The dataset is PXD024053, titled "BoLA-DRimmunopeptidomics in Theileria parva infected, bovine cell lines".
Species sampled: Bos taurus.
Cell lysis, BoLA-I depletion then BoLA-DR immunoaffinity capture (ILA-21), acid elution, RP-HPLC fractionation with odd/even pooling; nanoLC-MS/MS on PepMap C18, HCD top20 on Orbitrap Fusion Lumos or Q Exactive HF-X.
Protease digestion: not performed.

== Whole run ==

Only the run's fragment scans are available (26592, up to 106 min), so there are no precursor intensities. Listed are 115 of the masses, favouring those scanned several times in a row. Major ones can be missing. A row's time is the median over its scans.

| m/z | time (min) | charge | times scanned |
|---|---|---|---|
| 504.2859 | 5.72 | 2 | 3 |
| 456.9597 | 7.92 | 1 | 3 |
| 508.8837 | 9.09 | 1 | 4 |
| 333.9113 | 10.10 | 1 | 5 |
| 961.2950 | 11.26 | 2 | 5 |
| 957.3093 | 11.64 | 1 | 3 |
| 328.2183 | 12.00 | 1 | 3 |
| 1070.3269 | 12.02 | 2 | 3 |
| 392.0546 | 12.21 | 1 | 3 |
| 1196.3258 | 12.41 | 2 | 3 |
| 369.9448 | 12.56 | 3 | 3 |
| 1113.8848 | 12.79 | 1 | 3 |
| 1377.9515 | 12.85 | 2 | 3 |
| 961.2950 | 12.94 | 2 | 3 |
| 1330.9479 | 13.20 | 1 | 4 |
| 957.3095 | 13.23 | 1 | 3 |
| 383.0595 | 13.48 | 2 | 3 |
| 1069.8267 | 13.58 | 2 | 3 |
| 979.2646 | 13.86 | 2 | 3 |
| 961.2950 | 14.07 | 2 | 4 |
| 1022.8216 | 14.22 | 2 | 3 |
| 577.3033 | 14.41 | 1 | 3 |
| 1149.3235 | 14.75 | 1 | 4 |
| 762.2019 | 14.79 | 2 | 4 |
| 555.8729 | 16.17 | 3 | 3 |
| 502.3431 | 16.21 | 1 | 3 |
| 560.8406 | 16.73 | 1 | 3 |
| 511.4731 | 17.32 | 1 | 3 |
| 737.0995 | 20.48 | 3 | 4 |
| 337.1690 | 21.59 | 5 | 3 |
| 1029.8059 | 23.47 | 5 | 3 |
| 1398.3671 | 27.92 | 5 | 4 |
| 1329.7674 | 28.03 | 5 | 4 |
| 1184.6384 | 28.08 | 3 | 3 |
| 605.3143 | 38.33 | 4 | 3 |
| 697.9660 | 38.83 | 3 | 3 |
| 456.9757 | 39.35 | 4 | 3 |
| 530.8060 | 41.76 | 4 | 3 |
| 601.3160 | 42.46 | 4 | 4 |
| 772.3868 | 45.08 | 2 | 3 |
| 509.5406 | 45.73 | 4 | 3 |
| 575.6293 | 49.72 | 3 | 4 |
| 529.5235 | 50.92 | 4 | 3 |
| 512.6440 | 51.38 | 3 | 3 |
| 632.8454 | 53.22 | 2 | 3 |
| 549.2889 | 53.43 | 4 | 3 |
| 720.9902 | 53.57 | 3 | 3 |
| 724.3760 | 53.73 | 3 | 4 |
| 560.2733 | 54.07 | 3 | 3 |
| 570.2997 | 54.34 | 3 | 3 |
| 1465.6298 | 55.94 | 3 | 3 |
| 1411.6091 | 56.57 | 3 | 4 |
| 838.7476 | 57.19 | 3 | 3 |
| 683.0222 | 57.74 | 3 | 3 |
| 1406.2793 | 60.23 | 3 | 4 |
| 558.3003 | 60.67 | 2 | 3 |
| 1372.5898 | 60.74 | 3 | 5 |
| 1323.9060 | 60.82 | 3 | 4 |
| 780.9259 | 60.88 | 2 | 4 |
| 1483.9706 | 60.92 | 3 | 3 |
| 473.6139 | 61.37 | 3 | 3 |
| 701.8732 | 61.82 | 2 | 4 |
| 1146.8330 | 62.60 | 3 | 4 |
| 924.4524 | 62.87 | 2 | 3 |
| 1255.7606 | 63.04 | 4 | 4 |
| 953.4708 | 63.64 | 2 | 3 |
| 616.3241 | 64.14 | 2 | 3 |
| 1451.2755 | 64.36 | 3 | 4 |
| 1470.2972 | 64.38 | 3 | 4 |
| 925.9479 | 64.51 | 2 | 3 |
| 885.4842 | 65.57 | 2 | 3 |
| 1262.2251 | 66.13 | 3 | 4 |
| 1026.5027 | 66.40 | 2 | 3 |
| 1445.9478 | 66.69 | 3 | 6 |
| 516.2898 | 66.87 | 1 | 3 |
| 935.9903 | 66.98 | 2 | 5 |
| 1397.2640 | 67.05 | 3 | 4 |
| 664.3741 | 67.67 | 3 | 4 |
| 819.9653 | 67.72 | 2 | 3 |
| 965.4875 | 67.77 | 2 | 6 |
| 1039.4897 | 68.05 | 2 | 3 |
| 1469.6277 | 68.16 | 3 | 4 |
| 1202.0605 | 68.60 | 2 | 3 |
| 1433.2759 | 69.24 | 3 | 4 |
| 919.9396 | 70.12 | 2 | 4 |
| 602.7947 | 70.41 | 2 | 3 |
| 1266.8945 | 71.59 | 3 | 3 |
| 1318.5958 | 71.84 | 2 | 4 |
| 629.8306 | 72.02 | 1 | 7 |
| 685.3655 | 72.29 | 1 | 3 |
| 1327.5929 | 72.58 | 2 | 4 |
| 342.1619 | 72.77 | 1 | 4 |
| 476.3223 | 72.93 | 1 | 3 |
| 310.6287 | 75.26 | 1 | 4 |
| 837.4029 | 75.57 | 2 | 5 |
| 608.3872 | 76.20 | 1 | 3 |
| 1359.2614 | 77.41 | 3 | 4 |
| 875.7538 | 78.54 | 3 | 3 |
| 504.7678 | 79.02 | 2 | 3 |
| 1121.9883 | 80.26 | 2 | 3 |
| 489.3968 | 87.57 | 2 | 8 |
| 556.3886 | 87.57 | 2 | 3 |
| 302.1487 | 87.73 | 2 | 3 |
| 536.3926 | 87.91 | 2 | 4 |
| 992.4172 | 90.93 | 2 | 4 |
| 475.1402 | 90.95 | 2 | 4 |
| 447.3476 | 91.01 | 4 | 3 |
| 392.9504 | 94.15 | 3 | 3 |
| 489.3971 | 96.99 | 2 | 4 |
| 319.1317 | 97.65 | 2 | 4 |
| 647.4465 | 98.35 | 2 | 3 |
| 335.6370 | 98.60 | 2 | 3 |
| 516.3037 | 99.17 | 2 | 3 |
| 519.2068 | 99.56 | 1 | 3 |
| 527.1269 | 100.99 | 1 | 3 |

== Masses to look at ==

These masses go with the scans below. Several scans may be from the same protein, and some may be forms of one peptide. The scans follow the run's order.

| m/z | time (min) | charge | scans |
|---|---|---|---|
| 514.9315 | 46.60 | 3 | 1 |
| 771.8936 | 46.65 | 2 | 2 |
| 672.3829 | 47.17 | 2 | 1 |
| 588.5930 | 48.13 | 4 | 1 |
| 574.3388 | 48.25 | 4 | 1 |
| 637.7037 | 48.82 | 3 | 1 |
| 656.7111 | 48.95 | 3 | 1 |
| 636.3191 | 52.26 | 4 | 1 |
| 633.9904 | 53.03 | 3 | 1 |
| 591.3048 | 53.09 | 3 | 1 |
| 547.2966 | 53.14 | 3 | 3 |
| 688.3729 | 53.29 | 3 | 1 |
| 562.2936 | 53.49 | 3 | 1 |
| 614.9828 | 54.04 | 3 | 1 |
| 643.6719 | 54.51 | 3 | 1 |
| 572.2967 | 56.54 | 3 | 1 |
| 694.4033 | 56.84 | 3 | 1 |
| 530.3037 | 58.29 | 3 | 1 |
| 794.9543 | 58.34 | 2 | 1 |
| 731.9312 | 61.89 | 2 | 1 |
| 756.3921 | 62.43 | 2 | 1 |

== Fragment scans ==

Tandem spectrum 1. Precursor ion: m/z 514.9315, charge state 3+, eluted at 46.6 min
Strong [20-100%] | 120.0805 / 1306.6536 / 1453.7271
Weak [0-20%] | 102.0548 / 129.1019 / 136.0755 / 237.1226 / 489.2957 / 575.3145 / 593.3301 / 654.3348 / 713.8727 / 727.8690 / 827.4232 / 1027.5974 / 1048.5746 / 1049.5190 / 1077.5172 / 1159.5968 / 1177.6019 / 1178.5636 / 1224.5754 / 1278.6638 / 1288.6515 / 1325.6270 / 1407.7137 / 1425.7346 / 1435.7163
Candidate sequences:
  KTSYLLREGEEFA	0.90
Annotated peaks: immonium E 102.05, immonium F 120.08, immonium Y 136.08, y2 237.12, b5-18 575.31, b5 593.33, b9 1048.57, b10-18 1159.60, b10 1177.60, a11 1278.66, b11-18 1288.65, b11 1306.65, a12 1425.73, b12-18 1435.72, b12 1453.73

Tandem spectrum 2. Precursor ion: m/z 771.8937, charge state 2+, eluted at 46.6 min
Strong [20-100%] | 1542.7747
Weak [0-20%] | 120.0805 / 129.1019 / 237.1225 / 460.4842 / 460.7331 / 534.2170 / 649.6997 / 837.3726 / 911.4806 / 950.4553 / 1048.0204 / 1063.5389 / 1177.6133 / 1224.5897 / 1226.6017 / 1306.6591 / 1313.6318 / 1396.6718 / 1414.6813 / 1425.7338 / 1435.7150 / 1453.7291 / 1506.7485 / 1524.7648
The same neutral mass as scan 1, in a different charge state and at about the same time. The peaks in common include scan 1's b10, b11, b12 and y2.
Candidate sequences:
  KTSYLLREGEEFA	0.99
Annotated peaks: immonium F 120.08, y2 237.12, y5-18 534.22, y7 837.37, y8 950.46, y9 1063.54, b10 1177.61, y10 1226.60, b11 1306.66, y11 1313.63, y12-18 1396.67, y12 1414.68, a12 1425.73, b12-18 1435.72, b12 1453.73, parent 1542.77

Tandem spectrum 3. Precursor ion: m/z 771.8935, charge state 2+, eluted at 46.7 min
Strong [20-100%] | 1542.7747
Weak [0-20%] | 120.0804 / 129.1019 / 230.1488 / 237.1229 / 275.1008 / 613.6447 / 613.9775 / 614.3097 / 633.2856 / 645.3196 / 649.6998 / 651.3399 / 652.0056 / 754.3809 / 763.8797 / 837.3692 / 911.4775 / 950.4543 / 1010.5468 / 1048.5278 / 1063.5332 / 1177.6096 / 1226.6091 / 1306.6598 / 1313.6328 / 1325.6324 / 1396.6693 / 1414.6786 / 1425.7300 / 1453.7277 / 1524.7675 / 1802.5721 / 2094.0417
Same neutral mass as scan 1, at another charge and at about the same time. Shared peaks include scan 1's b10, b11, b12 and y2.
Candidate sequences:
  KTSYLLREGEEFA	0.99
Annotated peaks: immonium F 120.08, b2 230.15, y2 237.12, b11-17(2+) 645.32, y7 837.37, y8 950.45, y9 1063.53, b10 1177.61, y10 1226.61, b11 1306.66, y11 1313.63, y12-18 1396.67, y12 1414.68, a12 1425.73, b12 1453.73, parent 1542.77

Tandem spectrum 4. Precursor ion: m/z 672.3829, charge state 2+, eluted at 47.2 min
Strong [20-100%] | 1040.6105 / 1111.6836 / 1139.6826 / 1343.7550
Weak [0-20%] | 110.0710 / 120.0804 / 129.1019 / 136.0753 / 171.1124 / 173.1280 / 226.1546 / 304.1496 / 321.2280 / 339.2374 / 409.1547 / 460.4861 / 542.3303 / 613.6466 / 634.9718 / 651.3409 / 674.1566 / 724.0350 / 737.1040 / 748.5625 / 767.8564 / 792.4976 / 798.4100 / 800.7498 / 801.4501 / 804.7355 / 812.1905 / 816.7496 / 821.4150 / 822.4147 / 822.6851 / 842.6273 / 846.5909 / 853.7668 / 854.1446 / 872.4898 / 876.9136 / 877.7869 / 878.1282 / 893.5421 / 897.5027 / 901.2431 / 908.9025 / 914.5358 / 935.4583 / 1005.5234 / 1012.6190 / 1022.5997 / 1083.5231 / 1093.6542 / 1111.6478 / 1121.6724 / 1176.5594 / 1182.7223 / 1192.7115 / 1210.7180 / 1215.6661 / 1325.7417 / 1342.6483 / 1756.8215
Candidate sequences:
  KPLPKDLTFVAD	0.99
Annotated peaks: immonium F 120.08, b2 226.15, y3 304.15, b3-18 321.23, b3 339.24, b7 792.50, b8 893.54, y9 1005.52, a9 1012.62, b9-18 1022.60, b9 1040.61, a10 1111.68, b10-18 1121.67, b10 1139.68, a11 1182.72, b11-18 1192.71, b11 1210.72, y11 1215.67, parent 1343.76

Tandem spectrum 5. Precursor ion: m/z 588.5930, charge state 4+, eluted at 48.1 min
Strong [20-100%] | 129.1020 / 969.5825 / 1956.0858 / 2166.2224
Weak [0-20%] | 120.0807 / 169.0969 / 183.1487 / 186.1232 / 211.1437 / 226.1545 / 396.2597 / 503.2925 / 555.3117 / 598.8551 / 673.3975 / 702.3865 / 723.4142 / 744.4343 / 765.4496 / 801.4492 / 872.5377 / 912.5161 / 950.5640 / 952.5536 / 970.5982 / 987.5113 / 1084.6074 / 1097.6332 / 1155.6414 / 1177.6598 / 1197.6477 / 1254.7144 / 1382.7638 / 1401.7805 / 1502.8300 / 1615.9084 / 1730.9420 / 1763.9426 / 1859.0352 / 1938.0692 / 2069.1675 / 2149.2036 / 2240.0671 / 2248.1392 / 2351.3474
Candidate sequences:
  GKPLPKDLTFVADPKAGITIRN	0.99
Annotated peaks: immonium F 120.08, b2-17 169.10, int PL-28 183.15, b2 186.12, int PL 211.14, int KP 226.15, b4 396.26, y4 503.29, int PKDLT 555.31, b11(2+) 598.86, y6 673.40, y7 744.43, y21(3+) 765.45, b9 950.56, y9-17 952.55, y9 969.58, y10 1084.61, b10 1097.63, y11 1155.64, y12 1254.71, b13 1382.76, y13 1401.78, y14 1502.83, y15 1615.91, y16 1730.94, y17 1859.04, y18-18 1938.07, y18 1956.09, y19 2069.17, y20-17 2149.20, y20 2166.22, parent 2351.35

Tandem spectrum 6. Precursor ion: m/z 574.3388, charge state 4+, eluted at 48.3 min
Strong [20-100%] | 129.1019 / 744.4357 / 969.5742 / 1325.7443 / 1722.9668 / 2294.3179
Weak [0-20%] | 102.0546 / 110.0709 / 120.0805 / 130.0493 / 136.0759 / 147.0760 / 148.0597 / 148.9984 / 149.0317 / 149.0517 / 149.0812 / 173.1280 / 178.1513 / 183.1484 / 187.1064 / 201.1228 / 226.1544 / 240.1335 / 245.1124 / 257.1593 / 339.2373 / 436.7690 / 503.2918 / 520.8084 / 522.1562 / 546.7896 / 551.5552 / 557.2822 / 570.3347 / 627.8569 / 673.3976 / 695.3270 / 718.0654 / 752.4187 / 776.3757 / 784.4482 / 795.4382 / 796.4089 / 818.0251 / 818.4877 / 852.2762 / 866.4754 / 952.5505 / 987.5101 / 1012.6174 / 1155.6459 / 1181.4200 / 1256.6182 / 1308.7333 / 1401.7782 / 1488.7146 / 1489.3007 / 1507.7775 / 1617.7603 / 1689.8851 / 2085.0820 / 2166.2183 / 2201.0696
Relative to scan 5, the neutral mass is about 57.02 Da lighter. Shared peaks include that scan's y4, y6, y7, y9, y11, y13 and y20. Shifted by that mass: that scan's b4 to 339.24 (b3 here), b13 to 1325.74 (b12 here).
Candidate sequences:
  KPLPKDLTFVADPKAGITIRN	0.99
Annotated peaks: immonium F 120.08, b2 226.15, int KAG 257.16, b3 339.24, y8(2+) 436.77, y4 503.29, b9(2+) 520.81, y12(2+) 627.86, y6 673.40, y7 744.44, y9-17 952.55, y9 969.57, y11 1155.65, b12 1325.74, y13 1401.78, y20 2166.22, parent 2294.32

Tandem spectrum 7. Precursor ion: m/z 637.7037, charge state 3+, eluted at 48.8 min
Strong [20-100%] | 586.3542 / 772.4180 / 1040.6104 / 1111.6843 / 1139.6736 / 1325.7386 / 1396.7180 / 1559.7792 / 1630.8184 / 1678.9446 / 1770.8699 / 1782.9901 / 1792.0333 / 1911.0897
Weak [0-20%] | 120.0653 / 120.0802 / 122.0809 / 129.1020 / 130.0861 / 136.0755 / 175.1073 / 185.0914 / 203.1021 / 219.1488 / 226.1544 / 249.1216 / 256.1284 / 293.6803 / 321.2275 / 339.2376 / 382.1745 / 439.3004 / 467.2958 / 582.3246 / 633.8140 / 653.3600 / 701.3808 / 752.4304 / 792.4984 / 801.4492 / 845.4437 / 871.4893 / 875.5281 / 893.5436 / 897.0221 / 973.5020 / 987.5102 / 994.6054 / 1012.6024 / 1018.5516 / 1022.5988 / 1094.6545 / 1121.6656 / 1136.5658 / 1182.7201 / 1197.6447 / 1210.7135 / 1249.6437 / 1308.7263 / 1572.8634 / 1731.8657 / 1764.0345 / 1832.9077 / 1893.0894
Relative to scan 6, the neutral mass is about 383.24 Da lighter. The peaks in common include that scan's b2, b3 and b12. Shifted by that mass: scan 6's y11 to 772.42 (y8 here), y13 to 1018.55 (y10 here), y20 to 1782.99 (y17 here).
Candidate sequences:
  KPLPKDLTFVADPKAGIT	0.99
Annotated peaks: y1 120.07, immonium F 120.08, b2 226.15, int TF 249.12, y6(2+) 293.68, b3-18 321.23, b3 339.24, int PKAGI 467.30, y6 586.35, y7 701.38, y8 772.42, b7 792.50, y9 871.49, b8-18 875.53, b8 893.54, y10 1018.55, b9-18 1022.60, b9 1040.61, a10 1111.68, b10-18 1121.67, b10 1139.67, a11 1182.72, b11 1210.71, b12-17 1308.73, b12 1325.74, y15 1572.86, b16 1678.94, a17 1764.03, y17 1782.99, b17 1792.03, parent 1911.09

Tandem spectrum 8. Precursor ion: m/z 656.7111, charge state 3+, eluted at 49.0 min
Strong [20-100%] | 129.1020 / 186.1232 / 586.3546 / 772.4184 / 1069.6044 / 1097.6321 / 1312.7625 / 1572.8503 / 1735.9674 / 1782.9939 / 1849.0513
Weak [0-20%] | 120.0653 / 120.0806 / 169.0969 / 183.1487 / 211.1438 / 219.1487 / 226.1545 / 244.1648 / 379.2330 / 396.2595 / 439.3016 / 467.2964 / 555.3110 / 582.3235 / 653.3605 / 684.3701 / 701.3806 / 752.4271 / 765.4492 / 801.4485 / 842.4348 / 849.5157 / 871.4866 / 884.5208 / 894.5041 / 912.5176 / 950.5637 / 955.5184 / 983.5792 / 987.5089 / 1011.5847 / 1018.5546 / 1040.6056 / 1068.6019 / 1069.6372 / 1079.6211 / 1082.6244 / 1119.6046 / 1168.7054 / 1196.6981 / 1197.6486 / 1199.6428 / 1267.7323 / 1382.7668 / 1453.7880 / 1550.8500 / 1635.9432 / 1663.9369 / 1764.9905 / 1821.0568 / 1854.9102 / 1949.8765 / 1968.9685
Against scan 7, this peptide measures about 57.02 Da heavier. The peaks in common include scan 7's y1, y6, y7, y8, y9, y10, y15 and y17. Moved by the same mass: scan 7's b3 to 396.26 (b4 here), b7 to 849.52 (b8 here), b8 to 950.56 (b9 here), b9 to 1097.63 (b10 here), b10 to 1196.70 (b11 here).
Candidate sequences:
  GKPLPKDLTFVADPKAGIT	0.99
Annotated peaks: y1 120.07, immonium F 120.08, b2-17 169.10, int PL-28 183.15, b2 186.12, int PL 211.14, int KP 226.15, b4-17 379.23, b4 396.26, int PKAGI 467.30, int PKDLT 555.31, y6 586.35, y7 701.38, y8 772.42, b8 849.52, y9 871.49, b9 950.56, y10 1018.55, a10 1069.64, b10-18 1079.62, b10 1097.63, y11 1119.60, a11 1168.71, b11 1196.70, b12 1267.73, b13 1382.77, y15 1572.85, b17 1735.97, y17-18 1764.99, y17 1782.99, a18 1821.06, b18 1849.05

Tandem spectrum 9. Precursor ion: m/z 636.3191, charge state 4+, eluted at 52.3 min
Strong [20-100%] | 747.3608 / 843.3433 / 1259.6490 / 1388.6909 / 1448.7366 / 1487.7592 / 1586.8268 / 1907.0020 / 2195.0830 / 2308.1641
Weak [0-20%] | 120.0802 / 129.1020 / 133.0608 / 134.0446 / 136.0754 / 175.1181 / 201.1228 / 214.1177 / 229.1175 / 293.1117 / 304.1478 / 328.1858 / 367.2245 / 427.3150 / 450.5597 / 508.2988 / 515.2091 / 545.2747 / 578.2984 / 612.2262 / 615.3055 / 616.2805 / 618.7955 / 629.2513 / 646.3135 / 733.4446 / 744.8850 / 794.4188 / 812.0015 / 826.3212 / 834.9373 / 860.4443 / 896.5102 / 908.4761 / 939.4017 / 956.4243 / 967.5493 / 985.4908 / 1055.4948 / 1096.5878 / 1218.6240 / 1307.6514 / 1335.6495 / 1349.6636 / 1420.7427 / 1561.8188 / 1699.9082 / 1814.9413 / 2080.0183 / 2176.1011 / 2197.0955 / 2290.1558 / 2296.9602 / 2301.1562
Candidate sequences:
  VNDGENVDLVVEYEAYPKPVHR	0.99
Annotated peaks: immonium Y 136.08, y1 175.12, int DL-28 201.12, b2 214.12, int DL 229.12, int EY 293.11, int VDL 328.19, y6(2+) 367.22, y4 508.30, b5 515.21, b6-17 612.23, b6 629.25, y6 733.44, b8-17 826.32, b8 843.34, y7 896.51, b9-17 939.40, b9 956.42, y8 967.55, b10 1055.49, y9 1096.59, y10 1259.65, y11 1388.69, y12 1487.76, y13 1586.83, y14 1699.91, y15 1814.94, y19-17 2197.10

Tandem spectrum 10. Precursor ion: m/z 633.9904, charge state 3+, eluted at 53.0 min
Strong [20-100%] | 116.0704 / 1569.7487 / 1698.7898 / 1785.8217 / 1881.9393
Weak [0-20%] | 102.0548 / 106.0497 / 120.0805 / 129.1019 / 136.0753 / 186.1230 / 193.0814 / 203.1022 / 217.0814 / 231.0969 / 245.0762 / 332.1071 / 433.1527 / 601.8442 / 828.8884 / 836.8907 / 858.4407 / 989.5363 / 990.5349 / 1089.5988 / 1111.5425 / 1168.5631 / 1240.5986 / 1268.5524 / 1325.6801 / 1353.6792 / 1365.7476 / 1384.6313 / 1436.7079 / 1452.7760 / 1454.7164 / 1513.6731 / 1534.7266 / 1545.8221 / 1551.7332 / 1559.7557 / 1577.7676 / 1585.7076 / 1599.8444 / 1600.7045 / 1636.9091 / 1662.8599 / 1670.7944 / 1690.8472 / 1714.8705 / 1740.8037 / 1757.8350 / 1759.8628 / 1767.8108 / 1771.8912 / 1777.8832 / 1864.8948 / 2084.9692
Candidate sequences:
  QGDFSYLRQERLTISS	0.99
Annotated peaks: immonium E 102.05, y1 106.05, immonium F 120.08, immonium Y 136.08, y2 193.08, y10(2+) 601.84, y9 1089.60, y11 1365.75, y12 1452.78, b13-17 1577.77, y13 1599.84, b14-17 1690.85, y14 1714.87, y15 1771.89, b15-17 1777.88

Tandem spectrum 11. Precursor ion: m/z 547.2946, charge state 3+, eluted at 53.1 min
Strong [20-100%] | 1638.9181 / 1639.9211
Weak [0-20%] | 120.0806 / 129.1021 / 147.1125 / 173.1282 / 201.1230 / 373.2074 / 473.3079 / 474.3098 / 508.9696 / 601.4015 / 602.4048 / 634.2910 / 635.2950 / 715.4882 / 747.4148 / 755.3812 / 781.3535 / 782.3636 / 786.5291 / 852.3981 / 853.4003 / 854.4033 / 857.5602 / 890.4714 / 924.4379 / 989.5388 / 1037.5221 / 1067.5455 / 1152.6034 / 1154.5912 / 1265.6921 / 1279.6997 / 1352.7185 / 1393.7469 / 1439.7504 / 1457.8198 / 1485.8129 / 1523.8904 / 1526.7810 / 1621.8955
Candidate sequences:
  LSSSIYVFVRDPEK	0.99
Annotated peaks: immonium F 120.08, y1-18 129.10, y1 147.11, a2 173.13, b2 201.12, y3 373.21, y13-17(2+) 755.38, y7 890.47, y8 989.54, y9 1152.60, y10 1265.69, y11 1352.72, y12 1439.75, y13 1526.78
Further peaks fit a co-eluting peptide: DGRFASFAAIKINVK [z=3] - y4 473.31, y5 601.40, b6 634.29, b8 852.40

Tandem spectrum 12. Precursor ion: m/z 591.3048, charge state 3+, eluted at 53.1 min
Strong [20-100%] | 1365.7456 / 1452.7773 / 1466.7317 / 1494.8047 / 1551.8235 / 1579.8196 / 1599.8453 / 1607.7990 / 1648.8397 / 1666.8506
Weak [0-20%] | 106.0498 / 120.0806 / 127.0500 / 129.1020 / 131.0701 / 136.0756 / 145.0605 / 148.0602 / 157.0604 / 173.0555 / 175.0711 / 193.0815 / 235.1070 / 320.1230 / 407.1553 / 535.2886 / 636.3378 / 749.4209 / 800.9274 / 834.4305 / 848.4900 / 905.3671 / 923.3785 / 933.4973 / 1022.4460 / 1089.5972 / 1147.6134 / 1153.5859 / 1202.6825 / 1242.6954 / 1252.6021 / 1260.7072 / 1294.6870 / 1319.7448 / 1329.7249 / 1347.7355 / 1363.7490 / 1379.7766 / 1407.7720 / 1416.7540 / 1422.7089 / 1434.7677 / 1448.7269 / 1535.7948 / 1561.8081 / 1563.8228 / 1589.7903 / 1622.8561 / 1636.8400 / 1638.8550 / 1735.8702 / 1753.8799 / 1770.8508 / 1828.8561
Compared with scan 10, the neutral mass is about 128.06 Da lighter. The peaks in common include scan 10's y1, y2, y9, y11, y12 and y13.
Candidate sequences:
  GDFSYLRQERLTISS	0.99
Annotated peaks: y1 106.05, immonium F 120.08, immonium Y 136.08, a2 145.06, b2 173.06, y2-18 175.07, y2 193.08, int FS 235.11, b3 320.12, b4 407.16, y8 933.50, y9 1089.60, y10 1202.68, b10 1252.60, y11-18 1347.74, y11 1365.75, y12-18 1434.77, b12-18 1448.73, y12 1452.78, b12 1466.73, a13 1551.82, b13-18 1561.81, b13 1579.82, y13 1599.85, a14 1638.86, b14-18 1648.84, b14 1666.85

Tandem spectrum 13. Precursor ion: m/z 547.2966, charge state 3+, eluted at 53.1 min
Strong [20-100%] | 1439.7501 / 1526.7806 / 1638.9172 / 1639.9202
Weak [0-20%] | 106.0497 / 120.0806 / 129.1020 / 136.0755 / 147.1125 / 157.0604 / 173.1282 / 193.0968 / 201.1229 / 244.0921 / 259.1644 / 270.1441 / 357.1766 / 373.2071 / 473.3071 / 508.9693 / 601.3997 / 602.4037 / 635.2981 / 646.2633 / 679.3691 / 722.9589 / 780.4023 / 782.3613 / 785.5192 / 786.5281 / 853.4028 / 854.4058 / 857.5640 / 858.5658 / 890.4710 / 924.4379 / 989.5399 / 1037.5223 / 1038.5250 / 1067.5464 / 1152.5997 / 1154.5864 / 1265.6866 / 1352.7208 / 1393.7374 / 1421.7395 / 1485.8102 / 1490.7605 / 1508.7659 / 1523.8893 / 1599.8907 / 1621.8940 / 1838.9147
The same precursor as scan 11 and at about the same time. The peaks in common include scan 11's y3, y7, y8, y9, y10, y11, y12 and y13.
Candidate sequences:
  LSSSIYVFVRDPEK	0.99
Annotated peaks: immonium F 120.08, y1-18 129.10, immonium Y 136.08, y1 147.11, a2 173.13, b2 201.12, b3-18 270.14, b4-18 357.18, y3 373.21, y7 890.47, y8 989.54, y9 1152.60, y10 1265.69, y11 1352.72, y12-18 1421.74, y12 1439.75, y13-18 1508.77, y13 1526.78

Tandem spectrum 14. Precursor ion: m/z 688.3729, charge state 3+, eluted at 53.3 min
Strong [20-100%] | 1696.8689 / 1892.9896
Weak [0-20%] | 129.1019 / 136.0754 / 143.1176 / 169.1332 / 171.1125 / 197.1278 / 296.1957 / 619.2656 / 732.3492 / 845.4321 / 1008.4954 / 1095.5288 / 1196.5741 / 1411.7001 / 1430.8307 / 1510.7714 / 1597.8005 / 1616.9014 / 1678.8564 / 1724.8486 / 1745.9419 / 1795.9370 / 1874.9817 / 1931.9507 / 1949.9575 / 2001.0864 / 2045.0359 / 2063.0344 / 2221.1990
Candidate sequences:
  AVPVVSVSKTSYLLREGEE	0.99
Annotated peaks: immonium Y 136.08, a2 143.12, int VP-28 169.13, b2 171.11, int VP 197.13, int VPV 296.20, y5 619.27, y6 732.35, y7 845.43, y8 1008.50, y9 1095.53, y10 1196.57, y12 1411.70, y13 1510.77, y14 1597.80, y15-18 1678.86, y15 1696.87, y16 1795.94, y17-18 1874.98, y17 1892.99

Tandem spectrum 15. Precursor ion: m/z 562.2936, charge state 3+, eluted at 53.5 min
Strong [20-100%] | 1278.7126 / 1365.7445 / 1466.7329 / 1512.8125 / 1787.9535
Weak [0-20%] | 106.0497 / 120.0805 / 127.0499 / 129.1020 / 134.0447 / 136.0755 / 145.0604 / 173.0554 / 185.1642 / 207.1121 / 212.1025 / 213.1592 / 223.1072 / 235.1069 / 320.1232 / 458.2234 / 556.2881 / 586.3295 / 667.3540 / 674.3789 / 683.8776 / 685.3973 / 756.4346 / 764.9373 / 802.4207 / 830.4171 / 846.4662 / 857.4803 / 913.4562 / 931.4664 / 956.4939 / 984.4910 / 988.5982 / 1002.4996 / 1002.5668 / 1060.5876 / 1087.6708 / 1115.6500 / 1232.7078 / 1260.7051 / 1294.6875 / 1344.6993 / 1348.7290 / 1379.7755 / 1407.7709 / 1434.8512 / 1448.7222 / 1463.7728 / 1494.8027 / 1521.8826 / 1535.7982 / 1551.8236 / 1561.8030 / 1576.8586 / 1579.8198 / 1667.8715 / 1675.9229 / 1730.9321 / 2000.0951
Relative to scan 12, this peptide measures about 87.03 Da lighter. Recurring here: that scan's b2, b3, b12, b13 and y1. Moved by the same mass: that scan's y8 to 846.47 (y7 here), y9 to 1002.57 (y8 here), y10 to 1115.65 (y9 here), y11 to 1278.71 (y10 here), y12 to 1365.74 (y11 here).
Candidate sequences:
  GDFSYLRQERLTIS	0.99
Annotated peaks: y1 106.05, immonium F 120.08, immonium Y 136.08, a2 145.06, b2 173.06, int FS-28 207.11, int FS 235.11, b3 320.12, parent-18(3+) 556.29, y7 846.47, y8 1002.57, y9 1115.65, y10-18 1260.71, y10 1278.71, y11-17 1348.73, y11 1365.74, b12-18 1448.72, b12 1466.73, y12-18 1494.80, y12 1512.81, a13 1551.82, b13-18 1561.80, b13 1579.82

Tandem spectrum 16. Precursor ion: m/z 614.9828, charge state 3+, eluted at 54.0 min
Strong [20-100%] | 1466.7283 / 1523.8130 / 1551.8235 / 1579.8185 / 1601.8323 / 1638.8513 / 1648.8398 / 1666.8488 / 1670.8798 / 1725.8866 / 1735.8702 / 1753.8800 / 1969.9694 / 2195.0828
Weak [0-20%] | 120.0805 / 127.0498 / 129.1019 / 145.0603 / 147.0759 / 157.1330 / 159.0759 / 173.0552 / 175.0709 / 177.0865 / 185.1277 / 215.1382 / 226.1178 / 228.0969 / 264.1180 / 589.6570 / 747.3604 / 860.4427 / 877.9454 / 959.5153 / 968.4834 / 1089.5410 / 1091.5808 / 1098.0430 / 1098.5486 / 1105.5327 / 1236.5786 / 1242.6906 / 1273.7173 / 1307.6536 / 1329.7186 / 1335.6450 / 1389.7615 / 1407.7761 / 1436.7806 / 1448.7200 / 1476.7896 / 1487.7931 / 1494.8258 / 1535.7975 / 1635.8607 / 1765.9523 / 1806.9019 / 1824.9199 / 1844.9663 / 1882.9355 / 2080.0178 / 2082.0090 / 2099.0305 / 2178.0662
Compared with scan 12, this peptide measures about 71.03 Da heavier. Recurring here: scan 12's b2, b12, b13 and b14. Moved by the same mass: that scan's y1 to 177.09 (y2 here), y2 to 264.12 (y3 here), y10 to 1273.72 (y11 here), y11 to 1436.78 (y12 here), y12 to 1523.81 (y13 here).
Candidate sequences:
  GDFSYLRQERLTISSA	0.99
Annotated peaks: immonium F 120.08, a2 145.06, int SS-28 147.08, y2-18 159.08, b2 173.06, int SS 175.07, y2 177.09, int LT 215.14, y3 264.12, y11 1273.72, y12 1436.78, b12-18 1448.72, b12 1466.73, y13 1523.81, a13 1551.82, b13 1579.82, a14 1638.85, b14-18 1648.84, b14 1666.85, y14 1670.88, a15 1725.89, b15-18 1735.87, b15 1753.88

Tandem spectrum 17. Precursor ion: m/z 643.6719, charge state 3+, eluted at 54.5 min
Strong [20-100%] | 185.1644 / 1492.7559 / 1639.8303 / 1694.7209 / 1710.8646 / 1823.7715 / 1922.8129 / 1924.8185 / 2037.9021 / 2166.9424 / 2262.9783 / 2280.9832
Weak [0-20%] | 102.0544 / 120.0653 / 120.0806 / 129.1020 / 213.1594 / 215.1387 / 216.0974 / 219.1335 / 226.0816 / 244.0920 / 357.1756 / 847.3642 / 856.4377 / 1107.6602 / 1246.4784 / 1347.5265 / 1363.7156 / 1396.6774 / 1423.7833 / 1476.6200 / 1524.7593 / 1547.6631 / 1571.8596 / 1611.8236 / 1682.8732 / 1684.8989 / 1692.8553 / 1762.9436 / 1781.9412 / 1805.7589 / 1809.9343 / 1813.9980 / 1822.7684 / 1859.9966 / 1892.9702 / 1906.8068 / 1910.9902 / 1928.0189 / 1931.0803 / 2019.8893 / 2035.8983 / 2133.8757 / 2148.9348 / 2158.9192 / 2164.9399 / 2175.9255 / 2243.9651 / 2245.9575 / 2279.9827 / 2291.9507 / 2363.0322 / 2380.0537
Candidate sequences:
  VSKTSYLLREGEEFAVT	0.90
Annotated peaks: y1-18 102.05, y1 120.07, immonium F 120.08, y2 219.13, b12 1363.72, b13 1492.76, a14 1611.82, b14 1639.83, a15 1682.87, b15-18 1692.86, b15 1710.86, a16 1781.94, b16 1809.93

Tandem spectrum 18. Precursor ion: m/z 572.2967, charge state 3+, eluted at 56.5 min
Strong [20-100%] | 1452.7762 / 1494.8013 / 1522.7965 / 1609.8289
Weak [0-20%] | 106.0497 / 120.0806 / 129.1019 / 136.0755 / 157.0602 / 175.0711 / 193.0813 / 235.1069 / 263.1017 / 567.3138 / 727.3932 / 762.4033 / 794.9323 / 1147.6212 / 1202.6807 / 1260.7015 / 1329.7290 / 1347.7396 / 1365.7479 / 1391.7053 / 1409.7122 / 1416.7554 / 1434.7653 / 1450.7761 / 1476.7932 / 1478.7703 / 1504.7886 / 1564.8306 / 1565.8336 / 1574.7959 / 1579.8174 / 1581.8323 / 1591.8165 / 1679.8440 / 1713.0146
Relative to scan 12, this peptide measures about 57.02 Da lighter. Shared peaks include scan 12's y1, y2, y10, y11 and y12. Moved by the same mass: scan 12's b3 to 263.10 (b2 here), b12 to 1409.71 (b11 here), b13 to 1522.80 (b12 here), b14 to 1609.83 (b13 here).
Candidate sequences:
  DFSYLRQERLTISS	0.90
Annotated peaks: y1 106.05, immonium F 120.08, immonium Y 136.08, y2-18 175.07, y2 193.08, a2 235.11, b2 263.10, y10 1202.68, y11-18 1347.74, y11 1365.75, b11-18 1391.71, b11 1409.71, y12-18 1434.77, y12 1452.78, a12 1494.80, b12-18 1504.79, b12 1522.80, y13-18 1581.83, b13-18 1591.82, b13 1609.83

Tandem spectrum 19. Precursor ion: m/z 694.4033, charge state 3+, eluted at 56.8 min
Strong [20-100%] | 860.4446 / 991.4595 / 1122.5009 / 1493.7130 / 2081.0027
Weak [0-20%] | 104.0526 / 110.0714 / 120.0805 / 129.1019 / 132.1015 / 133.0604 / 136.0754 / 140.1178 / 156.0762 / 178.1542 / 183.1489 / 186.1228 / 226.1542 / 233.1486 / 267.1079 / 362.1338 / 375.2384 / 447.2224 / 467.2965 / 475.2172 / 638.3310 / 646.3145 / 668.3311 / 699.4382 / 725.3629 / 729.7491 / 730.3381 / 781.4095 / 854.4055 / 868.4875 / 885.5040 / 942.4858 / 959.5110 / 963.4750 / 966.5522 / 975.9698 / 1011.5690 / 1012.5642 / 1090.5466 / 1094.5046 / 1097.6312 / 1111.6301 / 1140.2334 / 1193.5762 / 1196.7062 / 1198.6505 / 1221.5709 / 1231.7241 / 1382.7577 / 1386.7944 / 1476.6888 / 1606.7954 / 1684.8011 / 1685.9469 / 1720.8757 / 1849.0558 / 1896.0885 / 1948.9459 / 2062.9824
Relative to scan 8, the neutral mass is about 113.08 Da heavier. The peaks in common include that scan's b2, b10, b11, b13 and b18. Shifted by that mass: scan 8's y1 to 233.15 (y2 here), y6 to 699.44 (y7 here), y8 to 885.50 (y9 here), y15 to 1685.95 (y16 here), y17 to 1896.09 (y18 here).
Candidate sequences:
  GKPLPKDLTFVADPKAGITI	0.90
Annotated peaks: immonium F 120.08, y1 132.10, b2 186.12, y2 233.15, y7 699.44, b17(2+) 868.49, y9 885.50, y10-18 966.55, b10 1097.63, b11 1196.71, b13 1382.76, y16 1685.95, b18 1849.06, y18 1896.09

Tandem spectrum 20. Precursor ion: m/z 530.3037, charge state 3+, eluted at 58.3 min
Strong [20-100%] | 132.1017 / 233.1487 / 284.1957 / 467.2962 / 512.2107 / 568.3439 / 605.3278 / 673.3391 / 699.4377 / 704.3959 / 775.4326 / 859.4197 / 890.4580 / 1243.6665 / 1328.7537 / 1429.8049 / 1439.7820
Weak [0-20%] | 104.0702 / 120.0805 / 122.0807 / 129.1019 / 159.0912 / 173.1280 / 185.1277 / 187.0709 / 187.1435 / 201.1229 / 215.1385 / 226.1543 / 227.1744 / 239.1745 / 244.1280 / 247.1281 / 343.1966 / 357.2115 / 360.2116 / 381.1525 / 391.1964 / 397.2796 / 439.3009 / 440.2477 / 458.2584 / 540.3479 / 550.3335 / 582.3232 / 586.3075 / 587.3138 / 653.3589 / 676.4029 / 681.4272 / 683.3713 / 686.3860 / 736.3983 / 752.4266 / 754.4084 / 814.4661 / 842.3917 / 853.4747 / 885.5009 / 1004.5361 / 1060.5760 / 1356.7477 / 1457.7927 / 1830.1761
Relative to scan 19, this peptide measures about 492.30 Da lighter. The peaks in common include that scan's y1, y2, y7 and y9. Moved by the same mass: that scan's b10 to 605.33 (b5 here), b11 to 704.40 (b6 here), b13 to 890.46 (b8 here), b18 to 1356.75 (b13 here).
Candidate sequences:
  KDLTFVADPKAGITI	0.99
Annotated peaks: immonium F 120.08, y1 132.10, int AD 187.07, y2-18 215.14, int PK 226.15, y2 233.15, b2 244.13, int AGIT 343.20, b3 357.21, b4-18 440.25, b4 458.26, int PKAGI 467.30, int PKAGIT 568.34, b5-18 587.31, b5 605.33, a6 676.40, y7-18 681.43, b6-18 686.39, y7 699.44, b6 704.40, b7 775.43, y8 814.47, y9 885.50, b8 890.46, b12 1243.67, y13-17 1328.75, b13 1356.75, a14 1429.80, b14-18 1439.78, b14 1457.79

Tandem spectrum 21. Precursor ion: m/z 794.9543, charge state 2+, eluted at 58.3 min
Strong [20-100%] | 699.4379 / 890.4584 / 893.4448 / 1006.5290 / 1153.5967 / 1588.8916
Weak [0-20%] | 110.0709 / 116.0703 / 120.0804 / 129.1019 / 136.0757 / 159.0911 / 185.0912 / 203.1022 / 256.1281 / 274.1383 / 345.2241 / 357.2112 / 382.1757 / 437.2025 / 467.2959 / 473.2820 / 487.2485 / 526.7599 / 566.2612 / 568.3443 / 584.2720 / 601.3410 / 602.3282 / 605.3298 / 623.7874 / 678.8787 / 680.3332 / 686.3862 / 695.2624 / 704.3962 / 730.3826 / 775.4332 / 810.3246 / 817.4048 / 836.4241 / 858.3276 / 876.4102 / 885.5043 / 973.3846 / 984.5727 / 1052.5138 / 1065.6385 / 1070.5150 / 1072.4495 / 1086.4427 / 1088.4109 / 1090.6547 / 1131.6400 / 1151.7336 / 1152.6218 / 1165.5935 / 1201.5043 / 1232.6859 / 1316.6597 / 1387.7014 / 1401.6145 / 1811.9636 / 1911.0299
The same neutral mass as scan 20, in a different charge state and at about the same time. Recurring here: scan 20's b3, b5, b6, b7, b8, y7 and y9.
Candidate sequences:
  KDLTFVADPKAGITI	0.99
Annotated peaks: immonium F 120.08, b3 357.21, b5 605.33, b13(2+) 678.88, b6-18 686.39, y7 699.44, b6 704.40, b7 775.43, y9 885.50, b8 890.46, y10 984.57, y11 1131.64, y12 1232.69, parent 1588.89
Further peaks fit a co-eluting peptide: HVPQTSSVFSIEVYPEDHSEP [z=3] - y1 116.07, y7 810.32, b8 836.42, y8 973.38, y9 1072.45, y10 1201.50, y12 1401.61

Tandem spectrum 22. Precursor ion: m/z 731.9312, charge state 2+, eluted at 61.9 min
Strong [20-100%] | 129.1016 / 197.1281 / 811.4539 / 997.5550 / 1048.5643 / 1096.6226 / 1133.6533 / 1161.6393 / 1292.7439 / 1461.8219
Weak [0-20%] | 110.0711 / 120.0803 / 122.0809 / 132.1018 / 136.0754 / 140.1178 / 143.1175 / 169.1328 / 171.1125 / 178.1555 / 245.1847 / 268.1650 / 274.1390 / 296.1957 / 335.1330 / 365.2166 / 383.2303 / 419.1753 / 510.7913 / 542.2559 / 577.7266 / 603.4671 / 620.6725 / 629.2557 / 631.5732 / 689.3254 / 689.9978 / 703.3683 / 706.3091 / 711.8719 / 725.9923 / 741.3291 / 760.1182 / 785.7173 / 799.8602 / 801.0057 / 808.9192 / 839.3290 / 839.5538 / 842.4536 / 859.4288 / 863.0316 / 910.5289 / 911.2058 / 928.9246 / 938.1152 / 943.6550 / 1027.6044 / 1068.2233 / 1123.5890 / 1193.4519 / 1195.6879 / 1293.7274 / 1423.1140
Compared with scan 14, this peptide measures about 600.25 Da lighter. The peaks in common include that scan's b2. Shifted by that mass: that scan's y6 to 132.10 (y1 here), y7 to 245.18 (y2 here), y12 to 811.45 (y7 here), y13 to 910.53 (y8 here), y14 to 997.56 (y9 here).
Candidate sequences:
  AVPVVSVSKTSYLL	0.99
Annotated peaks: y1 132.10, immonium Y 136.08, a2 143.12, b2 171.11, y2 245.18, b3 268.17, int SVS 274.14, int VPV 296.20, int PVVS 383.23, y7 811.45, y8 910.53, y9 997.56, y10 1096.62, y11 1195.69, y12 1292.74

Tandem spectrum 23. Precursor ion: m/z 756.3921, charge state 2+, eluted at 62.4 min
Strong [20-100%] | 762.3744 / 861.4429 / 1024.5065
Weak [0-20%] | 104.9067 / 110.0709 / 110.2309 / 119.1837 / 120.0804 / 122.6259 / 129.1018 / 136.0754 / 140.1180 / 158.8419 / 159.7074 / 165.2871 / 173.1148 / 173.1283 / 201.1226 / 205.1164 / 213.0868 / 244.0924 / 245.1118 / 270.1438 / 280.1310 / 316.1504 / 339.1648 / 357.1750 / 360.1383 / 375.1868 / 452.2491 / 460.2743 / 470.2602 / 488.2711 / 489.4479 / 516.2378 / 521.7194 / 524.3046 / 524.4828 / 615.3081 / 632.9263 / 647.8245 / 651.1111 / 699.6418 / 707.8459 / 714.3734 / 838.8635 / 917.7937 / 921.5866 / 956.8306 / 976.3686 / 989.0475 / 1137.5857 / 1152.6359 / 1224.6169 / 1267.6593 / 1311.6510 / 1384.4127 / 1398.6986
Compared with scan 11, the neutral mass is about 128.09 Da lighter. Recurring here: that scan's b2. Moved by the same mass: that scan's y3 to 245.11 (y2 here), y7 to 762.37 (y6 here), y8 to 861.44 (y7 here), y9 to 1024.51 (y8 here), y10 to 1137.59 (y9 here).
Candidate sequences:
  LSSSIYVFVRDPE	0.99
Annotated peaks: immonium F 120.08, immonium Y 136.08, a2 173.13, b2 201.12, int DP 213.09, y2 245.11, b3-18 270.14, b4-18 357.18, y3 360.14, b4 375.19, a5 460.27, b5-18 470.26, b5 488.27, y4 516.24, y5 615.31, y6 762.37, y7 861.44, y8 1024.51, y9 1137.59, b10 1152.64, y10 1224.62, b11 1267.66, y11 1311.65, y12 1398.70

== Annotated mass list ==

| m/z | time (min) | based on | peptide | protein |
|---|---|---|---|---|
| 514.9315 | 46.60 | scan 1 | KTSYLLREGEEFA | KIT |
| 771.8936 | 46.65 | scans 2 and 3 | KTSYLLREGEEFA | KIT |
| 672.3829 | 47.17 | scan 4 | KPLPKDLTFVAD | KIT |
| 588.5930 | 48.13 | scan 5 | GKPLPKDLTFVADPKAGITIRN | KIT |
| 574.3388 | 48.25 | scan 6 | KPLPKDLTFVADPKAGITIRN | KIT |
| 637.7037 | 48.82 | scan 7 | KPLPKDLTFVADPKAGIT | KIT |
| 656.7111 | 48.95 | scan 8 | GKPLPKDLTFVADPKAGIT | KIT |
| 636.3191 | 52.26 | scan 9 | VNDGENVDLVVEYEAYPKPVHR | KIT |
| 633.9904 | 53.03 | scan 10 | QGDFSYLRQERLTISS | KIT |
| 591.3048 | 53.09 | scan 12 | GDFSYLRQERLTISS | KIT |
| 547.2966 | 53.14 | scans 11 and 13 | LSSSIYVFVRDPEK | KIT |
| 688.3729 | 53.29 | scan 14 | AVPVVSVSKTSYLLREGEE | KIT |
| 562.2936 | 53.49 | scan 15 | GDFSYLRQERLTIS | KIT |
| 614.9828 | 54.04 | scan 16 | GDFSYLRQERLTISSA | KIT |
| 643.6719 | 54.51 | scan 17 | VSKTSYLLREGEEFAVT | KIT |
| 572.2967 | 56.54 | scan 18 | DFSYLRQERLTISS | KIT |
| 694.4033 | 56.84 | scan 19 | GKPLPKDLTFVADPKAGITI | KIT |
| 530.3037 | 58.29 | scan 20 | KDLTFVADPKAGITI | KIT |
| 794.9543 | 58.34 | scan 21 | KDLTFVADPKAGITI | KIT |
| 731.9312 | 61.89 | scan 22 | AVPVVSVSKTSYLL | KIT |
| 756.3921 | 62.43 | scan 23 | LSSSIYVFVRDPE | KIT |

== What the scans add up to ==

- Scans 1, 2, 3, 4, 5, 6, 7, 8, 9, 10, 11, 12, 13, 14, 15, 16, 17, 18, 19, 20, 21, 22 and 23: 19 peptides of Mast/stem cell growth factor receptor Kit (KIT, P43481). These scans cover residues 103-116, 153-174, 210-232, 265-281 and 326-347 of its 977 residues.